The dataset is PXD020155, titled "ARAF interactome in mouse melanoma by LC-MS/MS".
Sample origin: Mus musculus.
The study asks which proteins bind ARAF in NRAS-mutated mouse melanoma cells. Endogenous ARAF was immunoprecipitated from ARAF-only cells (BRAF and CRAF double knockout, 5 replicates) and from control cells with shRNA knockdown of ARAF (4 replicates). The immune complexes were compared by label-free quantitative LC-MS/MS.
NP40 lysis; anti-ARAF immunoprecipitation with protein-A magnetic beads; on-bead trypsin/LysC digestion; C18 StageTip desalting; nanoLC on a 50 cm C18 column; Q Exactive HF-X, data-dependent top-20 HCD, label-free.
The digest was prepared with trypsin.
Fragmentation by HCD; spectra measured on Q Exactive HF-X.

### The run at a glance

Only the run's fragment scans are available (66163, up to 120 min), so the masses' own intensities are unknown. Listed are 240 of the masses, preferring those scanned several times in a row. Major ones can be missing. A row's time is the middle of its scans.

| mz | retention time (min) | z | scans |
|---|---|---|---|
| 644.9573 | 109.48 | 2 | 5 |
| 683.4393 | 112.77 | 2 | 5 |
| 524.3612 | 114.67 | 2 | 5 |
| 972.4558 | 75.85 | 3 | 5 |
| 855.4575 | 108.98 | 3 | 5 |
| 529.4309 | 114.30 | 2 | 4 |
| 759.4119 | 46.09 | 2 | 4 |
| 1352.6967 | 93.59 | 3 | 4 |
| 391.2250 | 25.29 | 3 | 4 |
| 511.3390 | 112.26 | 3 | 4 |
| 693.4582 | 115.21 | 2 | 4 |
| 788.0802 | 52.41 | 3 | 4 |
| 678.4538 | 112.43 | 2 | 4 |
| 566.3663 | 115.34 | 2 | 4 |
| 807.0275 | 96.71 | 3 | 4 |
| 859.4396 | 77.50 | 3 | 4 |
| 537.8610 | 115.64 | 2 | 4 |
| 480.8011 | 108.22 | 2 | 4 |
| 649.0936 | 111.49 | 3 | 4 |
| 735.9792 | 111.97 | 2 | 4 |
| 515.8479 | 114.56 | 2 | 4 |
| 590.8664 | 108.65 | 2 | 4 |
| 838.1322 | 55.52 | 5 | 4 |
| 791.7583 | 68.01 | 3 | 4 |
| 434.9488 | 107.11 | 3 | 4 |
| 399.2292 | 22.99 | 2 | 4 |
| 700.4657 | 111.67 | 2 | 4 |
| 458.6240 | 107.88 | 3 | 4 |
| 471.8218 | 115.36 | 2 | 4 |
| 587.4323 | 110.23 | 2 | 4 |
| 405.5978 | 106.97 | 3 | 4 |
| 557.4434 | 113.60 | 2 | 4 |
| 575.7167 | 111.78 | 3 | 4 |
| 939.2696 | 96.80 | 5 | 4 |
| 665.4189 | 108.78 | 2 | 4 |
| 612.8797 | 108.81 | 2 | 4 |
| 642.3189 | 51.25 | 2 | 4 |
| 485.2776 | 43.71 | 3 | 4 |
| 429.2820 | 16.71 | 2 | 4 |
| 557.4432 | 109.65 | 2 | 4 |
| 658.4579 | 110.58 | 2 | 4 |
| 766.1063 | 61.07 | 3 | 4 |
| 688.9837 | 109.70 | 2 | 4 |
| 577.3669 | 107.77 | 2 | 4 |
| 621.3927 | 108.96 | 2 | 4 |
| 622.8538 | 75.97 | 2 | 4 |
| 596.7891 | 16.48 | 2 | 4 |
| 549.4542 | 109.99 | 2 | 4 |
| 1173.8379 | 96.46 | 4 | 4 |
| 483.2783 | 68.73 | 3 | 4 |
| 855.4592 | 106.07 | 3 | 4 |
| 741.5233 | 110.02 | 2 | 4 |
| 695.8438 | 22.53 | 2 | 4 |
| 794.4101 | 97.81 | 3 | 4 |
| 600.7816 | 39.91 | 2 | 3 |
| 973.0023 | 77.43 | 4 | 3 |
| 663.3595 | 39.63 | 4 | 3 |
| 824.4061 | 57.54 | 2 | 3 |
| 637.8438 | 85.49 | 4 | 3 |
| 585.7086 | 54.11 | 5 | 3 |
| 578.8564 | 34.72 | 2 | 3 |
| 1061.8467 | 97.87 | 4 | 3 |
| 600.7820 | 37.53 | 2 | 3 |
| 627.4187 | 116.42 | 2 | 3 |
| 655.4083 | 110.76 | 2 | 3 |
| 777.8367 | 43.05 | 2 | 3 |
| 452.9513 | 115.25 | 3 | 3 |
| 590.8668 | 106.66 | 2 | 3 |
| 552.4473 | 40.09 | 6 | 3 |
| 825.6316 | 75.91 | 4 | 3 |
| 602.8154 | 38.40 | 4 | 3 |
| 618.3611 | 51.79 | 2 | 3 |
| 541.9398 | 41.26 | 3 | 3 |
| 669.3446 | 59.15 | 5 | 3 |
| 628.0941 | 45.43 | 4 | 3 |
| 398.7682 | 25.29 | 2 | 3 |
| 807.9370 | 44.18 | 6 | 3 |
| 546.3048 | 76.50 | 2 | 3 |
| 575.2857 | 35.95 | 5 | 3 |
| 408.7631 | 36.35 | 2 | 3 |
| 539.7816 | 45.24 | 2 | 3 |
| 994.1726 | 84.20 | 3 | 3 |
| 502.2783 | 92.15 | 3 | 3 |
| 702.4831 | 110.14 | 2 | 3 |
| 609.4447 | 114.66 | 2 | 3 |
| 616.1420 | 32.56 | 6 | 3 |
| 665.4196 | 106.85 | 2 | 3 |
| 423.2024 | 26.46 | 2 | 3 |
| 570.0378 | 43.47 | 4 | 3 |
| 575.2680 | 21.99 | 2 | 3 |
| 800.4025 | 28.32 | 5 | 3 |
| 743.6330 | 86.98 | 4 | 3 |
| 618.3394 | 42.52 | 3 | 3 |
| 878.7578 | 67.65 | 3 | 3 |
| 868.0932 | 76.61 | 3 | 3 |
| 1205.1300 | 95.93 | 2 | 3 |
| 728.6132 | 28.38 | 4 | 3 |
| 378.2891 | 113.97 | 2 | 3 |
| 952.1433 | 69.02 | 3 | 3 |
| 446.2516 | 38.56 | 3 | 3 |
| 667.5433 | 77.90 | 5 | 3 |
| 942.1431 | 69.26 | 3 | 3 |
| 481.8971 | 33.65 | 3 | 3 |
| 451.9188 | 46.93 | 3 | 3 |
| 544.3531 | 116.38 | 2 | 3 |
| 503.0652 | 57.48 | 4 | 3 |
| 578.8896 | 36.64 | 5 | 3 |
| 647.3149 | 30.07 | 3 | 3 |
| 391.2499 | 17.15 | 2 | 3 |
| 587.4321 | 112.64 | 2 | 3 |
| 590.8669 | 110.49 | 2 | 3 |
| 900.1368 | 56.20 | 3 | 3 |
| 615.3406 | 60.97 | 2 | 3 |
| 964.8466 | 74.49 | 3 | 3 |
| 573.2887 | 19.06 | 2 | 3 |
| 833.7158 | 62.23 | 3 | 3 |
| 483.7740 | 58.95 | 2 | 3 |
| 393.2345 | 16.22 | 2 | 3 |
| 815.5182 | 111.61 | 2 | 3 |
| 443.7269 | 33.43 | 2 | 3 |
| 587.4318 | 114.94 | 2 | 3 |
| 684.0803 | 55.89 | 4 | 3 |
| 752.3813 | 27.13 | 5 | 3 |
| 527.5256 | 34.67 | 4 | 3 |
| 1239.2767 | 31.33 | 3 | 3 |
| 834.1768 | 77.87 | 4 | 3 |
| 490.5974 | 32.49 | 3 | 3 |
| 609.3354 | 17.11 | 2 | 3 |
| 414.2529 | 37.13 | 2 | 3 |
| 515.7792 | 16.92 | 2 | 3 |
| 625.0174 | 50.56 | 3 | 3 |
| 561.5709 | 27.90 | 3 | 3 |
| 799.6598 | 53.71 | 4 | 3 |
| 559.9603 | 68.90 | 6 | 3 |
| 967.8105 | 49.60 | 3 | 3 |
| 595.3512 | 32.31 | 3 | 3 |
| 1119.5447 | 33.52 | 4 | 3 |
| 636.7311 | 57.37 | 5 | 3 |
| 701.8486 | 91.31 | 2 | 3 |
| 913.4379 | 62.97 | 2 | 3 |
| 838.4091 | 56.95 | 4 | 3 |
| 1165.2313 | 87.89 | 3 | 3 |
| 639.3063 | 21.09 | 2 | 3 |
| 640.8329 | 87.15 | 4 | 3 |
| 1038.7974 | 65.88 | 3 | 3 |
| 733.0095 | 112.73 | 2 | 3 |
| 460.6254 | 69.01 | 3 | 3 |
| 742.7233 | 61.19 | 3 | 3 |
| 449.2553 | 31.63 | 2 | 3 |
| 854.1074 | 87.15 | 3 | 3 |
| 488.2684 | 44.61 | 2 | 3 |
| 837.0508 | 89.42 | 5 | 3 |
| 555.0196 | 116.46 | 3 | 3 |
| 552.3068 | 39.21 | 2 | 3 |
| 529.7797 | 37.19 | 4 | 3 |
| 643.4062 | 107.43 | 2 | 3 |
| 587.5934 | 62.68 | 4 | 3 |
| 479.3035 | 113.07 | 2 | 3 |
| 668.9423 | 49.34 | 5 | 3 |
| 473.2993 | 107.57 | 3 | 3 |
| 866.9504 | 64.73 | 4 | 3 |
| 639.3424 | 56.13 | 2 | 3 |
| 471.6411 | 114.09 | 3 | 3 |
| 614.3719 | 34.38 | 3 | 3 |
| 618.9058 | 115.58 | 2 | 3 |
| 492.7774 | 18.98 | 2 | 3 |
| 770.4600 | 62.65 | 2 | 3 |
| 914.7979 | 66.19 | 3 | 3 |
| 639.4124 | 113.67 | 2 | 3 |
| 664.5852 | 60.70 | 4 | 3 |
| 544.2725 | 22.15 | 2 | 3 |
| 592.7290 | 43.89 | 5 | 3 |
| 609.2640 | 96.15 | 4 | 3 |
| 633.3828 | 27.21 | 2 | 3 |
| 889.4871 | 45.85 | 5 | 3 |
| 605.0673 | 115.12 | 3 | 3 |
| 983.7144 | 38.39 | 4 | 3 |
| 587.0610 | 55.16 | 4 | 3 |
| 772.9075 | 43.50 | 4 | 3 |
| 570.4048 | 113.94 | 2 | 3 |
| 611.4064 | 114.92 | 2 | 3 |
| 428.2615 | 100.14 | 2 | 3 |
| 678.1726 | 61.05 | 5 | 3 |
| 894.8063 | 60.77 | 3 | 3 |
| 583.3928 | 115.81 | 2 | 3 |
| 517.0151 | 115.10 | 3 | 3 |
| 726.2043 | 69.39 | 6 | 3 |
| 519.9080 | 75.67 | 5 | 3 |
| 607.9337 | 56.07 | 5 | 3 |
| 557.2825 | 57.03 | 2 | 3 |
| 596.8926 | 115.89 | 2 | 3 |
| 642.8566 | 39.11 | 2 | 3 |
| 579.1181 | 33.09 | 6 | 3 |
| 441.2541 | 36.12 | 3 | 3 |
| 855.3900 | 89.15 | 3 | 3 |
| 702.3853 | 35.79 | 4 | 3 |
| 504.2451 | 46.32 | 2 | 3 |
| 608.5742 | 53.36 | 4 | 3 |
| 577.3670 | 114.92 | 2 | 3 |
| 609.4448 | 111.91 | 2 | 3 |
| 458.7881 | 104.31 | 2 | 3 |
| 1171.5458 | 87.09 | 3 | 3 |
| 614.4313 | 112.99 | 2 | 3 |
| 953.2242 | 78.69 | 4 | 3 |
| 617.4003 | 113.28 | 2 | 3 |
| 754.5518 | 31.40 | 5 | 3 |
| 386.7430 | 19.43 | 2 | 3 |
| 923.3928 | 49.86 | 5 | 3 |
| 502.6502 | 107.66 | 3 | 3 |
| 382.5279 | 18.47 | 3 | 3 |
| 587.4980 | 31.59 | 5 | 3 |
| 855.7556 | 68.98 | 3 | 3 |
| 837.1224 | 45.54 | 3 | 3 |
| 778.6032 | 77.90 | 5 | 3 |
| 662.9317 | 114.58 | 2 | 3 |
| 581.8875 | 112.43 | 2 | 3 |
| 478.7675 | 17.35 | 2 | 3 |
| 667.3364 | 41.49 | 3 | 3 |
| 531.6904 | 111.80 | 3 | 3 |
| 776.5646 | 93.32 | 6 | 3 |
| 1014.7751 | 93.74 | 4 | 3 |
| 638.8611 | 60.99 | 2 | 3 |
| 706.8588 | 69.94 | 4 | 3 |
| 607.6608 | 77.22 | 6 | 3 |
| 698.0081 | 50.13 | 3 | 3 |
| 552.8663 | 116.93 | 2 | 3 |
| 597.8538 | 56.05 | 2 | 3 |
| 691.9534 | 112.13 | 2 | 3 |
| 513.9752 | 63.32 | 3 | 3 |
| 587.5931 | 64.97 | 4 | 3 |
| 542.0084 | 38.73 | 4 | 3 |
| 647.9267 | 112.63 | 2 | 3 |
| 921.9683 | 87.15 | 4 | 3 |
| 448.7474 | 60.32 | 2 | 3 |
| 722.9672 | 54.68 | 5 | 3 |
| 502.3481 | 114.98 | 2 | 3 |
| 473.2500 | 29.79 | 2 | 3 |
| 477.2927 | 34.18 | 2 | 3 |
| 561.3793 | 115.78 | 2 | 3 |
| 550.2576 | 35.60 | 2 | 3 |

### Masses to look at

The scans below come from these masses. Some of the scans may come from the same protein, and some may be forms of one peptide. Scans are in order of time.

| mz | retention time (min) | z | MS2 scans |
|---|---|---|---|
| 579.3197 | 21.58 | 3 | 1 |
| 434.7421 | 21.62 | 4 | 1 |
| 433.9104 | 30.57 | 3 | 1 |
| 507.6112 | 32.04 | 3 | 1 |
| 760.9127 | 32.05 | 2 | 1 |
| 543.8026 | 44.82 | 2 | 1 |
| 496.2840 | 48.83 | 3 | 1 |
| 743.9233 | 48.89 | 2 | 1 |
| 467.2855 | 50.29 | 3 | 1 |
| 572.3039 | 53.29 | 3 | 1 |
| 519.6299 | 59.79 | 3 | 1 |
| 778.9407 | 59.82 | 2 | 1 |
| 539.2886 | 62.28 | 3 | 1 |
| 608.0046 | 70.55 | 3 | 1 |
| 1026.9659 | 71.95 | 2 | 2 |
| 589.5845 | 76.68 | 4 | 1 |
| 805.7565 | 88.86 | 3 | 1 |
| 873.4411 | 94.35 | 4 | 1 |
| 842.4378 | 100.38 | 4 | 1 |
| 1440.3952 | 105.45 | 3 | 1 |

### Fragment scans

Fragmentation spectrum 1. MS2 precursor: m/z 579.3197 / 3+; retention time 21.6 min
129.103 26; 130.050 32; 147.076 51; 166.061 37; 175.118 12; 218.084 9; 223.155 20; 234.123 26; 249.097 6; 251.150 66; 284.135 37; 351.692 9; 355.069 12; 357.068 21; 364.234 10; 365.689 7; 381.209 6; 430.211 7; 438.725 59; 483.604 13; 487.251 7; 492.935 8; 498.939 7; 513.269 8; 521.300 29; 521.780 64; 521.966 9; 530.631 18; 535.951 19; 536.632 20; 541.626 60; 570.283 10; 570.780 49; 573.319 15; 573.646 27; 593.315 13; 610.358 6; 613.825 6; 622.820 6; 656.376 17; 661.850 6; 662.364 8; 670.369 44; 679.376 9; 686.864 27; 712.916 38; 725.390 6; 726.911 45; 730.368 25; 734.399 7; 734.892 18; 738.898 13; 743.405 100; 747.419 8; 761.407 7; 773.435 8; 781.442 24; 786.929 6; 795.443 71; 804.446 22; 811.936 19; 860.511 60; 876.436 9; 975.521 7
Candidate: IHIKRPDDRAHLHQ (prob. 0.99)
Protein: BTB/POZ domain-containing adapter for CUL3-mediated RhoA degradation protein 3 (Kctd10, Q922M3)
Fragment annotation: 147.076 (y1) | 284.135 (y2) | 381.209 (y6 2+) | 876.436 (y7) | 438.725 (y7 2+) | 622.820 (y10 2+) | 686.864 (y11 2+) | 743.405 (y12 2+) | 811.936 (y13 2+) | 541.626 (y13 3+) | 251.150 (b2) | 364.234 (b3) | 860.511 (b7) | 670.369 (b11 2+) | 726.911 (b12 2+) | 795.443 (b13 2+) | 130.050 (y1-NH3) | 430.211 (y7-NH3 2+) | 734.399 (y12-H2O 2+) | 734.892 (y12-NH3 2+) | 786.929 (b13-NH3 2+) | 223.155 (a2) | 573.319 (prec-H2O 3+) | 573.646 (prec-NH3 3+)

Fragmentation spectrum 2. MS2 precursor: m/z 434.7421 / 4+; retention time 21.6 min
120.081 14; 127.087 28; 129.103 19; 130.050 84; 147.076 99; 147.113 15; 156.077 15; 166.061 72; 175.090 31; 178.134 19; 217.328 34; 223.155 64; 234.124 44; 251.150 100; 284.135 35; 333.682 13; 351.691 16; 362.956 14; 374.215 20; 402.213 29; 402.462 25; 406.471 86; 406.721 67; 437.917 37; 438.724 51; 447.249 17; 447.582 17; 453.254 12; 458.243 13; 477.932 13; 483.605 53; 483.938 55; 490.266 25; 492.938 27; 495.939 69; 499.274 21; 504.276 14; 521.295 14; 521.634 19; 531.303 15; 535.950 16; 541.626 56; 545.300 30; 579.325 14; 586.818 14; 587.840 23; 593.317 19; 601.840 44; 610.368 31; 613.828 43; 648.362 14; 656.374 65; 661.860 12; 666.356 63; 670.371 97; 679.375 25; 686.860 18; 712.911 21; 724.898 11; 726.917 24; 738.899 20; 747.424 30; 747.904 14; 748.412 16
The same neutral mass as scan 1, in a different charge state and at about the same time. The peaks in common include that scan's b2, b11 2+, b12 2+, y1, y2, y7 2+, y11 2+ and y13 3+.
Candidate: IHIKRPDDRAHLHQ (prob. 0.99)
Protein: BTB/POZ domain-containing adapter for CUL3-mediated RhoA degradation protein 3 (Kctd10, Q922M3)
Fragment annotation: 147.076 (y1) | 284.135 (y2) | 438.724 (y7 2+) | 686.860 (y11 2+) | 458.243 (y11 3+) | 495.939 (y12 3+) | 541.626 (y13 3+) | 406.471 (y13 4+) | 251.150 (b2) | 601.840 (b10 2+) | 670.371 (b11 2+) | 447.249 (b11 3+) | 726.917 (b12 2+) | 130.050 (y1-NH3) | 661.860 (b11-NH3 2+) | 223.155 (a2) | 406.721 (y13 4+ isotope) | 447.582 (b11 3+ isotope)

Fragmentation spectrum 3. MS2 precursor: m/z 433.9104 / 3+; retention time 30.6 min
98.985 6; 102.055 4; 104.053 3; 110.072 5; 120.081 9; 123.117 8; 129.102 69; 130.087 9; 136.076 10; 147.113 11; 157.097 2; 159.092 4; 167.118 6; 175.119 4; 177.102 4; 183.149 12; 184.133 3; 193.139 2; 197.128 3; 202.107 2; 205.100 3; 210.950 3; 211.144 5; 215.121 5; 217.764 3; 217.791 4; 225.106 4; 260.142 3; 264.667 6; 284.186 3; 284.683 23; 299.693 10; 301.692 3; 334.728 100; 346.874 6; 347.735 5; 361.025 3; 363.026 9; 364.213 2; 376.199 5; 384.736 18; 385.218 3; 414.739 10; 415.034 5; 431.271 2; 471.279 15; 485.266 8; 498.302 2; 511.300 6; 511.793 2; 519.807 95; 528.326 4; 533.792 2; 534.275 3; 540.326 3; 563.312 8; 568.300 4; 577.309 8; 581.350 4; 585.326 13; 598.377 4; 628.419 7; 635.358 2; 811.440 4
Candidate: RVELWREPSK (prob. 0.90)
Protein: Multiple PDZ domain protein (Mpdz, Q8VBX6)
Fragment annotation: 147.113 (y1) | 385.218 (b3) | 498.302 (b4) | 485.266 (b7 2+) | 533.792 (b8 2+) | 577.309 (b9 2+) | 129.102 (y1-H2O) | 130.087 (y1-NH3) | 157.097 (y3-H2O 2+) | 568.300 (b9-H2O 2+) | 102.055 (imm E) | 159.092 (imm W)

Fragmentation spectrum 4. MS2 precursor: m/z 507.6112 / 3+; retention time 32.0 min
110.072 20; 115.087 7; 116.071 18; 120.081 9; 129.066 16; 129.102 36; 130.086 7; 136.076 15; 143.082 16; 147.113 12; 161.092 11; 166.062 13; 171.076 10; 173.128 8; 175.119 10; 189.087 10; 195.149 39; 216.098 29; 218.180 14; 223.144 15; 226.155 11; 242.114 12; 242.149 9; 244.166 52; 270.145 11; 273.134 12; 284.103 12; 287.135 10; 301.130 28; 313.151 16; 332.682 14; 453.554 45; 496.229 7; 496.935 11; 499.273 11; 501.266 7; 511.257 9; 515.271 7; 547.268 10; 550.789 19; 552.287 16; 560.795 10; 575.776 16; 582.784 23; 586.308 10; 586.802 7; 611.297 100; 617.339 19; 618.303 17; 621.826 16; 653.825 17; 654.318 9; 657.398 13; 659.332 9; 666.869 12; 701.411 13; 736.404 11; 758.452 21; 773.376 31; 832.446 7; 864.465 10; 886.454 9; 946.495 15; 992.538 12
Candidate: STVLQQQYNRVGK (prob. 0.99)
Protein: Talin-1 (Tln1, P26039)
Fragment annotation: 147.113 (y1) | 736.404 (y6) | 864.465 (y7) | 992.538 (y8) | 560.795 (y9 2+) | 617.339 (y10 2+) | 666.869 (y11 2+) | 189.087 (b2) | 129.102 (y1-H2O) | 130.086 (y1-NH3) | 552.287 (y9-NH3 2+) | 171.076 (b2-H2O) | 270.145 (b3-H2O) | 161.092 (a2) | 136.076 (imm Y)
Probably co-isolated: TNAAAM[+15.9949]NMGRPFPK [z=3] - 216.098 (b2) | 244.166 (y2) | 287.135 (b3) | 701.411 (y6) | 832.446 (y7) | 946.495 (y8)

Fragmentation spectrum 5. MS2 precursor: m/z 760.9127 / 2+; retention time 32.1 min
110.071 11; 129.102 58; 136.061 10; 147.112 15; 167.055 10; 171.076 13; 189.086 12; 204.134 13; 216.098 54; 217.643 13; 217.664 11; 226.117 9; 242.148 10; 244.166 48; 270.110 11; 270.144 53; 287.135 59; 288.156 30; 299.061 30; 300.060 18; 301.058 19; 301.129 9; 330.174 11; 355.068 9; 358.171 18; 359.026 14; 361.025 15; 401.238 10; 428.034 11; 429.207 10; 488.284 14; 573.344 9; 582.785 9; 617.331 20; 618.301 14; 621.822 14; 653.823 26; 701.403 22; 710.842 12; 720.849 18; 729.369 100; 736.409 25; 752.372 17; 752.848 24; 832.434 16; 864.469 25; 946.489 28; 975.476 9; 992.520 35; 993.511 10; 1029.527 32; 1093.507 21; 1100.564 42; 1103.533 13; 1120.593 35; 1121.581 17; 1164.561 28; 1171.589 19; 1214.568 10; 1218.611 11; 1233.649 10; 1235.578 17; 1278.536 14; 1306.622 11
Same neutral mass as scan 4, in a different charge state and at about the same time. Recurring here: scan 4's b2, y1, y6, y7, y8 and y10 2+.
Candidate: STVLQQQYNRVGK (prob. 0.99)
Protein: Talin-1 (Tln1, P26039)
Fragment annotation: 147.112 (y1) | 204.134 (y2) | 573.344 (y5) | 736.409 (y6) | 864.469 (y7) | 992.520 (y8) | 1120.593 (y9) | 1233.649 (y10) | 617.331 (y10 2+) | 189.086 (b2) | 288.156 (b3) | 401.238 (b4) | 1218.611 (b10) | 129.102 (y1-H2O) | 171.076 (b2-H2O) | 270.144 (b3-H2O)
Probably co-isolated: TNAAAM[+15.9949]NMGRPFPK [z=2] - 216.098 (b2) | 244.166 (y2) | 287.135 (b3) | 358.171 (b4) | 429.207 (b5) | 488.284 (y4) | 701.403 (y6) | 946.489 (y8) | 1164.561 (y10)

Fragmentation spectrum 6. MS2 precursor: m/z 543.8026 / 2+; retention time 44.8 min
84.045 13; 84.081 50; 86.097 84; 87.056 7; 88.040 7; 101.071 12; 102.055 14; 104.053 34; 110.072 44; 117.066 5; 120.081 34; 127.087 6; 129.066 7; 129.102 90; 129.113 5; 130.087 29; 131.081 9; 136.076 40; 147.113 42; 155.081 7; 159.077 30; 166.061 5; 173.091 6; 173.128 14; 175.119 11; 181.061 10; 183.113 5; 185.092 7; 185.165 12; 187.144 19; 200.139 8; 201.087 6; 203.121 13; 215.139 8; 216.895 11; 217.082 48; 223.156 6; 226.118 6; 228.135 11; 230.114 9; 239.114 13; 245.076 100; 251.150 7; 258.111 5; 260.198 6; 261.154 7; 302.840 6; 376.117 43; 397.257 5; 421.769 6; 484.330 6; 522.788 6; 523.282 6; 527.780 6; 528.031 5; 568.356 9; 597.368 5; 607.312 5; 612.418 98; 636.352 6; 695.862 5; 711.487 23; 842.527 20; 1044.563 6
Candidate: DEMVPRLVK (prob. 0.98)
Protein: Protein RCC2 (Rcc2, Q8BK67)
Fragment annotation: 147.113 (y1) | 612.418 (y5) | 711.487 (y6) | 842.527 (y7) | 421.769 (y7 2+) | 245.076 (b2) | 376.117 (b3) | 129.102 (y1-H2O) | 130.087 (y1-NH3) | 88.040 (a1) | 217.082 (a2) | 84.045 (imm E-H2O) | 84.081 (imm K-NH3) | 86.097 (imm L/I) | 102.055 (imm E) | 104.053 (imm M) | 129.113 (imm R)

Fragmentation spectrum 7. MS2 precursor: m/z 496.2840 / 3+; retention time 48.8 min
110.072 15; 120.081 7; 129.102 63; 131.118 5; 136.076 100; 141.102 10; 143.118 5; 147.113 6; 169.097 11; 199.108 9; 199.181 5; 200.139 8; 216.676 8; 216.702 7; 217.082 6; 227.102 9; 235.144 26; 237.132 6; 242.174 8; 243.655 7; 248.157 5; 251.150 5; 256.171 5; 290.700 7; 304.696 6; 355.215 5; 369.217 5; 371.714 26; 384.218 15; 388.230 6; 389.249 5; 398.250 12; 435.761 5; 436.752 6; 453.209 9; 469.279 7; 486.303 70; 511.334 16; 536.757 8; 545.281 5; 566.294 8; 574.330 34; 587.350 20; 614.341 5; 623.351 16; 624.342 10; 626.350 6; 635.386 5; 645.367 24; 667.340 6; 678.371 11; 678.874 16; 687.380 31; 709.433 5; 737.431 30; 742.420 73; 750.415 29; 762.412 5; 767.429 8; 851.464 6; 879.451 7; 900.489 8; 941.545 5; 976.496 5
Candidate: LQRLPEYTPRTL (prob. 0.99)
Protein: Protein RCC2 (Rcc2, Q8BK67)
Fragment annotation: 389.249 (y3) | 486.303 (y4) | 243.655 (y4 2+) | 587.350 (y5) | 750.415 (y6) | 879.451 (y7) | 976.496 (y8) | 623.351 (y10 2+) | 687.380 (y11 2+) | 398.250 (b3) | 511.334 (b4) | 256.171 (b4 2+) | 304.696 (b5 2+) | 737.431 (b6) | 369.217 (b6 2+) | 900.489 (b7) | 678.371 (b11 2+) | 469.279 (y4-NH3) | 235.144 (y4-NH3 2+) | 614.341 (y10-H2O 2+) | 678.874 (y11-NH3 2+) | 709.433 (a6) | 199.108 (int(TP)) | 227.102 (int(PE)) | 136.076 (imm Y)
Probably co-isolated: VYSEVHLTLAKPASVVNR [z=4] - 388.230 (y3) | 574.330 (y5) | 645.367 (y6) | 742.420 (y7) | 941.545 (y9)

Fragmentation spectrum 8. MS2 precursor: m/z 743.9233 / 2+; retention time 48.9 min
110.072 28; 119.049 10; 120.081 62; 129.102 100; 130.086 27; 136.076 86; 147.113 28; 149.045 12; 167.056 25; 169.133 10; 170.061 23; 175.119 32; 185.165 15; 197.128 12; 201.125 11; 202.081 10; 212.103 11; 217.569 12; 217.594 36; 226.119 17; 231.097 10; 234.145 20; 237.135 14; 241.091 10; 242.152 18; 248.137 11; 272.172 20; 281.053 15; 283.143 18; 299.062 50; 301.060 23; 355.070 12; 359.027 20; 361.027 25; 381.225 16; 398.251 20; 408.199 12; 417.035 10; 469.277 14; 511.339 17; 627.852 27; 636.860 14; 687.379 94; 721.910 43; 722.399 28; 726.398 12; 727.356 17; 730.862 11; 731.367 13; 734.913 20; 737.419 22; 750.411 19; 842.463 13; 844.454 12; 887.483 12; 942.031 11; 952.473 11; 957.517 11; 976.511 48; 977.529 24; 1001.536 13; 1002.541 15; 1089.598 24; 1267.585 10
Same neutral mass as scan 7, in a different charge state and at about the same time. Shared peaks include scan 7's b3, b4, b6, y6, y8 and y11 2+.
Candidate: LQRLPEYTPRTL (prob. 0.99)
Protein: Protein RCC2 (Rcc2, Q8BK67)
Fragment annotation: 750.411 (y6) | 976.511 (y8) | 1089.598 (y9) | 687.379 (y11 2+) | 242.152 (b2) | 398.251 (b3) | 511.339 (b4) | 737.419 (b6) | 1001.536 (b8) | 627.852 (b10 2+) | 469.277 (y4-NH3) | 381.225 (b3-NH3) | 734.913 (prec-H2O 2+) | 136.076 (imm Y) | 1002.541 (b8 isotope)

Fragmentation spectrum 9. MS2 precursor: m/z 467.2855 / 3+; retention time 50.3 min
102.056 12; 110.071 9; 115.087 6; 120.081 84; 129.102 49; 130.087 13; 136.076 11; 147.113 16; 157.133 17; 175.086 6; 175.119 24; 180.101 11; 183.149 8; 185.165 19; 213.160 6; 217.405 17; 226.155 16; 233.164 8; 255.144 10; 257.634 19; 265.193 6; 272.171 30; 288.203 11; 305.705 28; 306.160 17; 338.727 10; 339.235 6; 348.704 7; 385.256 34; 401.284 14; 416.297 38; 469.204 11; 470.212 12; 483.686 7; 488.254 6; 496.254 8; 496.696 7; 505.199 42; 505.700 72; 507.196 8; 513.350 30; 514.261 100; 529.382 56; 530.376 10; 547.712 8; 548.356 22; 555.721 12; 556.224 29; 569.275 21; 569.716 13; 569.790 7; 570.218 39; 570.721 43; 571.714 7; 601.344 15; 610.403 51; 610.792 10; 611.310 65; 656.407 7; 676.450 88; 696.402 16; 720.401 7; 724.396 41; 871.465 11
Candidate: IREDPLFIIRK (prob. 0.99)
Protein: Pre-mRNA-splicing factor CWC25 homolog (Cwc25, Q9DBF7)
Fragment annotation: 147.113 (y1) | 416.297 (y3) | 529.382 (y4) | 265.193 (y4 2+) | 676.450 (y5) | 338.727 (y5 2+) | 514.261 (b4) | 257.634 (b4 2+) | 611.310 (b5) | 306.160 (b5 2+) | 724.396 (b6) | 871.465 (b7) | 129.102 (y1-H2O) | 130.087 (y1-NH3) | 496.254 (b4-H2O) | 696.402 (a6) | 102.056 (imm E) | 120.081 (imm F)

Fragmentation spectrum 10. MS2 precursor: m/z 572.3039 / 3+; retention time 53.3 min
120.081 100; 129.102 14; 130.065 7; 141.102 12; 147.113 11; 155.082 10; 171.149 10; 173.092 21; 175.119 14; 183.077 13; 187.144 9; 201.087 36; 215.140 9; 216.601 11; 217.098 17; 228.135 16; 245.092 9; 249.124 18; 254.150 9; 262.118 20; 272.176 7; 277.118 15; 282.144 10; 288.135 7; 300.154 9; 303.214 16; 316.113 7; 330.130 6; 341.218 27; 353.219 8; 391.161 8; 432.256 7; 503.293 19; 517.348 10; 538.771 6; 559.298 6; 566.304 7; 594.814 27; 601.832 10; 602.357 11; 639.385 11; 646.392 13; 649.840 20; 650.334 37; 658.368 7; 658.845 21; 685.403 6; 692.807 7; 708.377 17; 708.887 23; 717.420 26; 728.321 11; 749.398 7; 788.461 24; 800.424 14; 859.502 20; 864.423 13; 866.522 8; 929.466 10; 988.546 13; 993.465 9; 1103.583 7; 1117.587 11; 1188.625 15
Candidate: EAVVQAEEAAAEITRK (prob. 0.99)
Protein: Nucleolar protein 56 (Nop56, Q9D6Z1)
Fragment annotation: 147.113 (y1) | 303.214 (y2) | 517.348 (y4) | 646.392 (y5) | 717.420 (y6) | 788.461 (y7) | 859.502 (y8) | 988.546 (y9) | 1117.587 (y10) | 559.298 (y10 2+) | 1188.625 (y11) | 594.814 (y11 2+) | 658.845 (y12 2+) | 708.377 (y13 2+) | 201.087 (b2) | 300.154 (b3) | 129.102 (y1-H2O) | 649.840 (y12-H2O 2+) | 650.334 (y12-NH3 2+) | 749.398 (y14-NH3 2+) | 183.077 (b2-H2O) | 282.144 (b3-H2O) | 173.092 (a2) | 566.304 (prec-H2O 3+) | 187.144 (int(IT-CO)) | 215.140 (int(IT)) | 228.135 (int(VQ)) | 330.130 (int(AEE))
Probably co-isolated: FNADEFEDM[+15.9949]VAEKR [z=3] - 175.119 (y1) | 262.118 (b2) | 432.256 (y3) | 503.293 (y4) | 864.423 (y7) | 993.465 (y8)

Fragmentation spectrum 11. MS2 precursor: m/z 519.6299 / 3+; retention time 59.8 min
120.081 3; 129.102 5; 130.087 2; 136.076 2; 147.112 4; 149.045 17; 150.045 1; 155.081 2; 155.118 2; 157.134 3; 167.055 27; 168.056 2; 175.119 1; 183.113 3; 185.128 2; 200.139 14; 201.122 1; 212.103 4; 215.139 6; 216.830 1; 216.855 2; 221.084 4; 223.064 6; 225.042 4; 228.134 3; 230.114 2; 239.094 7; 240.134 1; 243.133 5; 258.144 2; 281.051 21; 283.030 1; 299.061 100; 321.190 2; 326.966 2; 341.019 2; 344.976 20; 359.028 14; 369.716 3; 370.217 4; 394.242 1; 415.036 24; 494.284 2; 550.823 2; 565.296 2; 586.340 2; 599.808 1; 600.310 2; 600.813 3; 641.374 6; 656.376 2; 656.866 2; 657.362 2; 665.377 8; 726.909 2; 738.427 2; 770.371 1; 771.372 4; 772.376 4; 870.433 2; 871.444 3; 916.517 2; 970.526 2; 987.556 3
Candidate: NLGTALAELRTAAQK (prob. 0.99)
Protein: Talin-1 (Tln1, P26039)
Fragment annotation: 147.112 (y1) | 394.242 (y7 2+) | 916.517 (y8) | 987.556 (y9) | 494.284 (y9 2+) | 550.823 (y10 2+) | 586.340 (y11 2+) | 665.377 (y13 2+) | 228.134 (b2) | 129.102 (y1-H2O) | 130.087 (y1-NH3) | 258.144 (y2-NH3) | 657.362 (y6-NH3) | 970.526 (y9-NH3) | 656.866 (y13-NH3 2+) | 200.139 (a2)

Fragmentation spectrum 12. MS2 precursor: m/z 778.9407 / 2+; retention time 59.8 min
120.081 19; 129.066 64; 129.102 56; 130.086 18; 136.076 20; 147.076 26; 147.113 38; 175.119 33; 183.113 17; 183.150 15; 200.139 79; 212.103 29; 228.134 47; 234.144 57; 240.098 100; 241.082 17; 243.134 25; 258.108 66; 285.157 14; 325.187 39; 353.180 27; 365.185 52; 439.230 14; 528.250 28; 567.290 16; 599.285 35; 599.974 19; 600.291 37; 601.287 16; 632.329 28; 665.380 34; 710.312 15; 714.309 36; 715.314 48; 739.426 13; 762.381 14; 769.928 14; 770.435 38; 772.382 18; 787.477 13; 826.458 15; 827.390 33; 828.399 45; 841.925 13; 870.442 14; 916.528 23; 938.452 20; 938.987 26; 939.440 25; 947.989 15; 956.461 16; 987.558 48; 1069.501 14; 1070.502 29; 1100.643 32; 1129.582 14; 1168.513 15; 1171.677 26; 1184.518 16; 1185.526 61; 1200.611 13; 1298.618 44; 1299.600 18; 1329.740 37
The same neutral mass as scan 11, in a different charge state and at about the same time. Recurring here: that scan's b2, y1, y8, y9 and y13 2+.
Candidate: NLGTALAELRTAAQK (prob. 0.98)
Protein: Talin-1 (Tln1, P26039)
Fragment annotation: 147.113 (y1) | 787.477 (y7) | 916.528 (y8) | 987.558 (y9) | 1100.643 (y10) | 1171.677 (y11) | 1329.740 (y13) | 665.380 (y13 2+) | 228.134 (b2) | 285.157 (b3) | 129.102 (y1-H2O) | 130.086 (y1-NH3) | 439.230 (b5-H2O) | 200.139 (a2) | 769.928 (prec-H2O 2+) | 770.435 (prec-NH3 2+)
Probably co-isolated: EQLDNQLDAYMSK [z=2] - 234.144 (y2) | 258.108 (b2) | 365.185 (y3) | 528.250 (y4) | 599.285 (y5) | 714.309 (y6) | 1069.501 (y9) | 1184.518 (y10)

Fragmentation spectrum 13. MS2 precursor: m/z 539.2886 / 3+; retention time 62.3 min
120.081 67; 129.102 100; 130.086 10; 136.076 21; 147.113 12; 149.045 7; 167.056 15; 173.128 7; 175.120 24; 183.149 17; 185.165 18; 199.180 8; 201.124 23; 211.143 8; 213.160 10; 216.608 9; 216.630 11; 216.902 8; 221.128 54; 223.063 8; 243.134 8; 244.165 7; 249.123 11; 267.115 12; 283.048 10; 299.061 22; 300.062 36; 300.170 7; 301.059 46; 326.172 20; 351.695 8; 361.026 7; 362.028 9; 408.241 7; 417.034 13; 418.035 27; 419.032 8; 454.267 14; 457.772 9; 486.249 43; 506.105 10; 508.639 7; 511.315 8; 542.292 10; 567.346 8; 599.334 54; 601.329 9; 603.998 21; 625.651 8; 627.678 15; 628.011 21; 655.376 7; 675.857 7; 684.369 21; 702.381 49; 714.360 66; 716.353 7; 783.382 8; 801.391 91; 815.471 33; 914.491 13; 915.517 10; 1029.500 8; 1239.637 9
Candidate: unassigned

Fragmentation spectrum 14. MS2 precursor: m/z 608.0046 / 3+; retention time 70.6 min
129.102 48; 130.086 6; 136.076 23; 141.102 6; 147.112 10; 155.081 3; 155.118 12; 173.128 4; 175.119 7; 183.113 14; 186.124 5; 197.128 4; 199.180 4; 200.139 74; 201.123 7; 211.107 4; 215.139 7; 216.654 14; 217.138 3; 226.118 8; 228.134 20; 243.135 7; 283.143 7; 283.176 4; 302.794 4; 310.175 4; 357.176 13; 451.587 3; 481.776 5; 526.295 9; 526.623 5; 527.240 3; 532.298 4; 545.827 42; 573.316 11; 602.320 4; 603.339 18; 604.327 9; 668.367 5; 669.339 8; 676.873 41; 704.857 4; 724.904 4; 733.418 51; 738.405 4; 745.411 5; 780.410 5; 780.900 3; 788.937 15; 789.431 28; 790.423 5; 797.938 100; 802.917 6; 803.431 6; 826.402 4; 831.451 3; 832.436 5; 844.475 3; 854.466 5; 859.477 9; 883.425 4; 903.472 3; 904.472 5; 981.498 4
Candidate: NIELFDKLSLRFNGR (prob. 0.99)
Protein: BTB/POZ domain-containing adapter for CUL3-mediated RhoA degradation protein 3 (Kctd10, Q922M3) (or a close relative)
Fragment annotation: 175.119 (y1) | 481.776 (y8 2+) | 545.827 (y9 2+) | 603.339 (y10 2+) | 676.873 (y11 2+) | 733.418 (y12 2+) | 797.938 (y13 2+) | 532.298 (y13 3+) | 228.134 (b2) | 357.176 (b3) | 745.411 (y6-NH3) | 831.451 (y7-H2O) | 832.436 (y7-NH3) | 668.367 (y11-NH3 2+) | 724.904 (y12-NH3 2+) | 788.937 (y13-H2O 2+) | 789.431 (y13-NH3 2+) | 211.107 (b2-NH3) | 200.139 (a2) | 173.128 (int(LS-CO)) | 183.113 (int(LS-H2O)) | 201.123 (int(LS)) | 215.139 (int(IE-CO)) | 243.135 (int(IE))

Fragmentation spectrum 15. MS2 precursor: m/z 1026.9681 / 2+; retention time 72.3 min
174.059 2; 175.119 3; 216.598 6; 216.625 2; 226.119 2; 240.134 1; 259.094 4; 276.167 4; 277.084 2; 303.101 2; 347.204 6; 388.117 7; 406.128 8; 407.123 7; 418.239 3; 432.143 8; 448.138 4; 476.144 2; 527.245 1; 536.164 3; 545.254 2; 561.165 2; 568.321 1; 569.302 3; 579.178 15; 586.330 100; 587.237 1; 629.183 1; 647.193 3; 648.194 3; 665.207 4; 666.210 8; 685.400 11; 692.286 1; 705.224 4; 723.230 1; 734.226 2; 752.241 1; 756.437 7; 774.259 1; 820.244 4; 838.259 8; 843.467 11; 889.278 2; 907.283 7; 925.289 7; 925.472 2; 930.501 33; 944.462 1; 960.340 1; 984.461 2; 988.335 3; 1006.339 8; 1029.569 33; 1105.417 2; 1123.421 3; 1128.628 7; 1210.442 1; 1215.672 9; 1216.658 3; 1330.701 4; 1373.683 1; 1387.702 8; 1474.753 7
Candidate: [+42.0106]-MEEM[+15.9949]SGDSVVSSAVPAAATR (prob. 0.99)
Protein: BTB/POZ domain-containing adapter for CUL3-mediated RhoA degradation protein 3 (Kctd10, Q922M3)
Fragment annotation: 175.119 (y1) | 276.167 (y2) | 347.204 (y3) | 418.239 (y4) | 586.330 (y6) | 685.400 (y7) | 756.437 (y8) | 843.467 (y9) | 930.501 (y10) | 1029.569 (y11) | 1128.628 (y12) | 1215.672 (y13) | 1330.701 (y14) | 1387.702 (y15) | 1474.753 (y16) | 174.059 (b1) | 303.101 (b2) | 432.143 (b3) | 579.178 (b4) | 666.210 (b5) | 723.230 (b6) | 838.259 (b7) | 925.289 (b8) | 1123.421 (b10) | 568.321 (y6-H2O) | 569.302 (y6-NH3) | 561.165 (b4-H2O) | 648.194 (b5-H2O) | 705.224 (b6-H2O) | 774.259 (b7-CH4SO) | 820.244 (b7-H2O) | 907.283 (b8-H2O) | 1006.339 (b9-H2O) | 1105.417 (b10-H2O) | 240.134 (int(PAA)) | 259.094 (int(EE)) | 277.084 (int(EM[+15.9949])) | 388.117 (int(EEM[+15.9949]-H2O)) | 406.128 (int(EEM[+15.9949])) | 407.123 (int(M[+15.9949]SGD))

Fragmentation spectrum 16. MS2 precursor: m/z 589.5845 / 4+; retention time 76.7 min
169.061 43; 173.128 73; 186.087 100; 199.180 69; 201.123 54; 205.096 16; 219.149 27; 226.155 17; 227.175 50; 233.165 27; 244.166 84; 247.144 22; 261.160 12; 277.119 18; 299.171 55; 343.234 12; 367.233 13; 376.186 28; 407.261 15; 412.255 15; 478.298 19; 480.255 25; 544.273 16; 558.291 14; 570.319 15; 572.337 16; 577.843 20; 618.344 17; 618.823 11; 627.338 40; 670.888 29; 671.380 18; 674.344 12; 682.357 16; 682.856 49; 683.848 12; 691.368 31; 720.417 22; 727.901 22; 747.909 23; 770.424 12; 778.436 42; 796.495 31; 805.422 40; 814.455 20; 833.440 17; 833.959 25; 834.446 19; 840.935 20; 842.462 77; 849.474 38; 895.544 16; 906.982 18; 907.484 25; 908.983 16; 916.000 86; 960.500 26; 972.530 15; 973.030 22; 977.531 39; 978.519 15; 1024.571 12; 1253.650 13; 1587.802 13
Candidate: GQLLIFGATNWDLIGRKEVPK (prob. 0.99)
Protein: Protein RCC2 (Rcc2, Q8BK67)
Fragment annotation: 244.166 (y2) | 343.234 (y3) | 577.843 (y10 2+) | 670.888 (y11 2+) | 778.436 (y13 2+) | 842.462 (y15 2+) | 916.000 (y16 2+) | 972.530 (y17 2+) | 186.087 (b2) | 299.171 (b3) | 412.255 (b4) | 226.155 (y2-H2O) | 907.484 (y16-NH3 2+) | 169.061 (b2-NH3) | 973.030 (y17 2+ isotope)

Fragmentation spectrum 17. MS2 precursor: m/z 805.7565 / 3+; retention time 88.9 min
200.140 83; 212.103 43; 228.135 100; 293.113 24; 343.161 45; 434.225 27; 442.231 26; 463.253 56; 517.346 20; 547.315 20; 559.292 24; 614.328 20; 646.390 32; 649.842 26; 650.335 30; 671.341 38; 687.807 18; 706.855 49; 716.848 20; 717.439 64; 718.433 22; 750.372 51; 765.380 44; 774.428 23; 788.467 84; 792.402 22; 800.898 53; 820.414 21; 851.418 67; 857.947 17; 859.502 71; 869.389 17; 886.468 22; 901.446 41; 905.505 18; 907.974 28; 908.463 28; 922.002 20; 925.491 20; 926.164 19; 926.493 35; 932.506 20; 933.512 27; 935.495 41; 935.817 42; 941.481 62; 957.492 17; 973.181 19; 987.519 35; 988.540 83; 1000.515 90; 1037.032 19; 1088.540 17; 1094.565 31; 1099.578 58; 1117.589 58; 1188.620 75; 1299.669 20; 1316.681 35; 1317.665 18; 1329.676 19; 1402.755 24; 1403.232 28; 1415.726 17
Compared with scan 10, this peptide measures about 700.36 Da heavier. The peaks in common include that scan's y4, y5, y7, y8, y9, y10, y10 2+ and y11. Shifted by that mass: that scan's b2 to 901.446 (b8 here), b3 to 1000.515 (b9 here).
Candidate: NLDVMKEAVVQAEEAAAEITRK (prob. 0.99)
Protein: Nucleolar protein 56 (Nop56, Q9D6Z1)
Fragment annotation: 517.346 (y4) | 646.390 (y5) | 788.467 (y7) | 859.502 (y8) | 988.540 (y9) | 1117.589 (y10) | 559.292 (y10 2+) | 1188.620 (y11) | 1316.681 (y12) | 1415.726 (y13) | 857.947 (y16 2+) | 922.002 (y17 2+) | 987.519 (y18 2+) | 1094.565 (y20 2+) | 228.135 (b2) | 343.161 (b3) | 442.231 (b4) | 901.446 (b8) | 1000.515 (b9) | 1099.578 (b10) | 614.328 (b11 2+) | 649.842 (b12 2+) | 1299.669 (y12-NH3) | 650.335 (y12-NH3 2+) | 200.140 (a2)

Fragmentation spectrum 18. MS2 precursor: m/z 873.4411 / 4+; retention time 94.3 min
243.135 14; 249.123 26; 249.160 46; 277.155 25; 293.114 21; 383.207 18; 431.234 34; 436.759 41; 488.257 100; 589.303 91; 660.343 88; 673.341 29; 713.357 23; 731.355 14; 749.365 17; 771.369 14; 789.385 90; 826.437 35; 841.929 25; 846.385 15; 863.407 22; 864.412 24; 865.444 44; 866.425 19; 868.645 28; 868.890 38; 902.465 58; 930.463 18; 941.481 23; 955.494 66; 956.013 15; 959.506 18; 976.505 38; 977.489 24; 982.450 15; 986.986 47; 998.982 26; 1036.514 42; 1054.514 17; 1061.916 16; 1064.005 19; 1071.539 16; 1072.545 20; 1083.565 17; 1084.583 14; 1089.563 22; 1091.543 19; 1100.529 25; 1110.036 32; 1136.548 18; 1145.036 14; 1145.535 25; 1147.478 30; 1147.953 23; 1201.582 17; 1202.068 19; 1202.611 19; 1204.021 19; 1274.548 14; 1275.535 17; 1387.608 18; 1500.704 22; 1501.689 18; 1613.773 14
Candidate: IYEETLNILLYEAQDGRGPDNALLEATGGAAGR (prob. 0.90)
Protein: BTB/POZ domain-containing adapter for CUL3-mediated RhoA degradation protein 3 (Kctd10, Q922M3)
Fragment annotation: 431.234 (y5) | 488.257 (y6) | 589.303 (y7) | 660.343 (y8) | 789.385 (y9) | 902.465 (y10) | 841.929 (y18 2+) | 998.982 (y21 2+) | 1145.036 (y23 2+) | 1201.582 (y24 2+) | 277.155 (b2) | 749.365 (b6) | 863.407 (b7) | 976.505 (b8) | 1089.563 (b9) | 771.369 (y9-H2O) | 1054.514 (y22-H2O 2+) | 1136.548 (y23-NH3 2+) | 731.355 (b6-H2O) | 846.385 (b7-NH3) | 1072.545 (b9-NH3) | 249.160 (a2) | 243.135 (int(LE)) | 293.114 (int(YE)) | 864.412 (b7 isotope) | 1145.535 (y23 2+ isotope)

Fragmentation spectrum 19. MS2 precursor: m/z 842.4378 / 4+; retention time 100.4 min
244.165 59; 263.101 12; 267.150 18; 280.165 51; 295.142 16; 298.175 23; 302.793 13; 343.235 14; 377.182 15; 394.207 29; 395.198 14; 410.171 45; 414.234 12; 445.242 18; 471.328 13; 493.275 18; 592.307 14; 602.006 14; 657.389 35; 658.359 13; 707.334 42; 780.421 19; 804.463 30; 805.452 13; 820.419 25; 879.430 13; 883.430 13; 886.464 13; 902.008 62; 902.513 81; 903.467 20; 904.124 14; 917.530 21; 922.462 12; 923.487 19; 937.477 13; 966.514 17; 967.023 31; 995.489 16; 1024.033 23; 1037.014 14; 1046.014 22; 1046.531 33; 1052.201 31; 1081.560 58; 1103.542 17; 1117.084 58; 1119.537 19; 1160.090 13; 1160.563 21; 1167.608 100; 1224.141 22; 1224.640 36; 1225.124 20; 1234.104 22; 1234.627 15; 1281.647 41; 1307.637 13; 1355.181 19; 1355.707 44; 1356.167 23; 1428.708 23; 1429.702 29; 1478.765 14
Candidate: VNPTVFFDITADDEPLGRVSFELFADKVPK (prob. 0.99)
Protein: Peptidyl-prolyl cis-trans isomerase A (Ppia, P17742)
Fragment annotation: 244.165 (y2) | 343.235 (y3) | 471.328 (y4) | 657.389 (y6) | 804.463 (y7) | 917.530 (y8) | 902.008 (y16 2+) | 966.514 (y17 2+) | 1024.033 (y18 2+) | 1081.560 (y19 2+) | 1117.084 (y20 2+) | 1167.608 (y21 2+) | 1224.141 (y22 2+) | 1281.647 (y23 2+) | 1355.181 (y24 2+) | 1428.708 (y25 2+) | 658.359 (b6) | 394.207 (b4-H2O) | 395.198 (b4-NH3) | 493.275 (b5-H2O) | 263.101 (int(FD)) | 267.150 (int(FF-CO)) | 280.165 (int(PTV-H2O)) | 295.142 (int(FF)) | 298.175 (int(PTV)) | 410.171 (int(FFD)) | 414.234 (int(ADKV)) | 445.242 (int(PTVF)) | 592.307 (int(PTVFF)) | 707.334 (int(PTVFFD)) | 902.513 (y16 2+ isotope) | 967.023 (y17 2+ isotope) | 1224.640 (y22 2+ isotope)

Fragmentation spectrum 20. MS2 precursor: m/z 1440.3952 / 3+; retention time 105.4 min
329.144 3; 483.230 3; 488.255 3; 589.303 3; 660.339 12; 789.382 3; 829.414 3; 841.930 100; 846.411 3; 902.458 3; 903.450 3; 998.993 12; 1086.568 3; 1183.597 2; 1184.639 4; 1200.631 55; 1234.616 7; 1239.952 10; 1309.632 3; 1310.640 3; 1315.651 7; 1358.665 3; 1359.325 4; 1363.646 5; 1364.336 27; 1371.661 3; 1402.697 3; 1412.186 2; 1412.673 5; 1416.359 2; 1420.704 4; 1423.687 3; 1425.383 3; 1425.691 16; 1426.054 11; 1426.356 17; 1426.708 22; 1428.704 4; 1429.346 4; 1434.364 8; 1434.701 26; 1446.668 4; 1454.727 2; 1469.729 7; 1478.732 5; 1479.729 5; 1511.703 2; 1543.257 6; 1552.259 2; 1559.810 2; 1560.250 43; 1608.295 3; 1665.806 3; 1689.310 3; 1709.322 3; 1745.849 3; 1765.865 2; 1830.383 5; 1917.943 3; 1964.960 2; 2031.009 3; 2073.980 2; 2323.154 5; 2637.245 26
Against scan 18, this peptide measures about 828.43 Da heavier. The peaks in common include that scan's y6, y7, y8, y9, y10, y18 2+ and y21 2+.
Candidate: VEFPEARIYEETLNILLYEAQDGRGPDNALLEATGGAAGR (prob. 0.90)
Protein: BTB/POZ domain-containing adapter for CUL3-mediated RhoA degradation protein 3 (Kctd10, Q922M3)
Fragment annotation: 488.255 (y6) | 589.303 (y7) | 660.339 (y8) | 789.382 (y9) | 902.458 (y10) | 1086.568 (y12) | 1200.631 (y13) | 1315.651 (y14) | 1469.729 (y16) | 841.930 (y18 2+) | 998.993 (y21 2+) | 1371.661 (y27 2+) | 1478.732 (y29 2+) | 1543.257 (y30 2+) | 1689.310 (y32 2+) | 1745.849 (y33 2+) | 1364.336 (y38 3+) | 829.414 (b7) | 1234.616 (b10) | 1363.646 (b11) | 846.411 (b14 2+) | 1917.943 (b16) | 2323.154 (b19) | 2637.245 (b22) | 1425.691 (b24 2+) | 1560.250 (b27 2+) | 1709.322 (b30 2+) | 1765.865 (b31 2+) | 1830.383 (b32 2+) | 1183.597 (y13-NH3) | 1665.806 (y18-NH3) | 1446.668 (b12-H2O) | 1310.640 (b22-NH3 2+) | 1608.295 (b28-H2O 2+) | 1964.960 (b36-NH3 2+) | 1434.364 (prec-H2O 3+) | 1434.701 (prec-NH3 3+) | 329.144 (int(EAQ))

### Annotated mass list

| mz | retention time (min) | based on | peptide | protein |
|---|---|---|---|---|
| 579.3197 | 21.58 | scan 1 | IHIKRPDDRAHLHQ | Kctd10 |
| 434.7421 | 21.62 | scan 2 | IHIKRPDDRAHLHQ | Kctd10 |
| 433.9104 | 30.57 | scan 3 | RVELWREPSK | Mpdz |
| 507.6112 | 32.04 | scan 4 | STVLQQQYNRVGK | Tln1 |
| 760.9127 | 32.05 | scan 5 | STVLQQQYNRVGK | Tln1 |
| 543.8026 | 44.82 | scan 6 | DEMVPRLVK | Rcc2 |
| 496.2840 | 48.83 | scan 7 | LQRLPEYTPRTL | Rcc2 |
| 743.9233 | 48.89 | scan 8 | LQRLPEYTPRTL | Rcc2 |
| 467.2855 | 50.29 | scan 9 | IREDPLFIIRK | Cwc25 |
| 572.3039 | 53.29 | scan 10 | EAVVQAEEAAAEITRK | Nop56 |
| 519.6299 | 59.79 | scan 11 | NLGTALAELRTAAQK | Tln1 |
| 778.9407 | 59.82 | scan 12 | NLGTALAELRTAAQK | Tln1 |
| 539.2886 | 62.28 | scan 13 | unknown | - |
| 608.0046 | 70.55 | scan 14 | NIELFDKLSLRFNGR | Kctd10 (or a close relative) |
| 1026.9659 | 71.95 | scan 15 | [+42.0106]-MEEM[+15.9949]SGDSVVSSAVPAAATR | Kctd10 |
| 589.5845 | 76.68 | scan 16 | GQLLIFGATNWDLIGRKEVPK | Rcc2 |
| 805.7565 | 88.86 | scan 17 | NLDVMKEAVVQAEEAAAEITRK | Nop56 |
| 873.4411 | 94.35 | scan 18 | IYEETLNILLYEAQDGRGPDNALLEATGGAAGR | Kctd10 |
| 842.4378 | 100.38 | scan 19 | VNPTVFFDITADDEPLGRVSFELFADKVPK | Ppia |
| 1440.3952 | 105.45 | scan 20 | VEFPEARIYEETLNILLYEAQDGRGPDNALLEATGGAAGR | Kctd10 |

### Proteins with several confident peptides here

- Scans 1, 2, 14, 15, 18 and 20: 5 peptides of BTB/POZ domain-containing adapter for CUL3-mediated RhoA degradation protein 3 (Kctd10, Q922M3). These scans cover residues 1-20, 185-199, 242-281 and 302-315 of its 315 residues. 1 of the peptides could also come from a close relative.
- Scans 4, 5, 11 and 12: 2 peptides of Talin-1 (Tln1, P26039). These scans cover residues 429-441 and 1026-1040 of its 2541 residues.
- Scans 6, 7, 8 and 16: 3 peptides of Protein RCC2 (Rcc2, Q8BK67). These scans cover residues 102-122, 367-375 and 509-520 of its 520 residues.
- Scans 10 and 17: 2 peptides of Nucleolar protein 56 (Nop56, Q9D6Z1). These scans cover residues 417-438 of its 580 residues.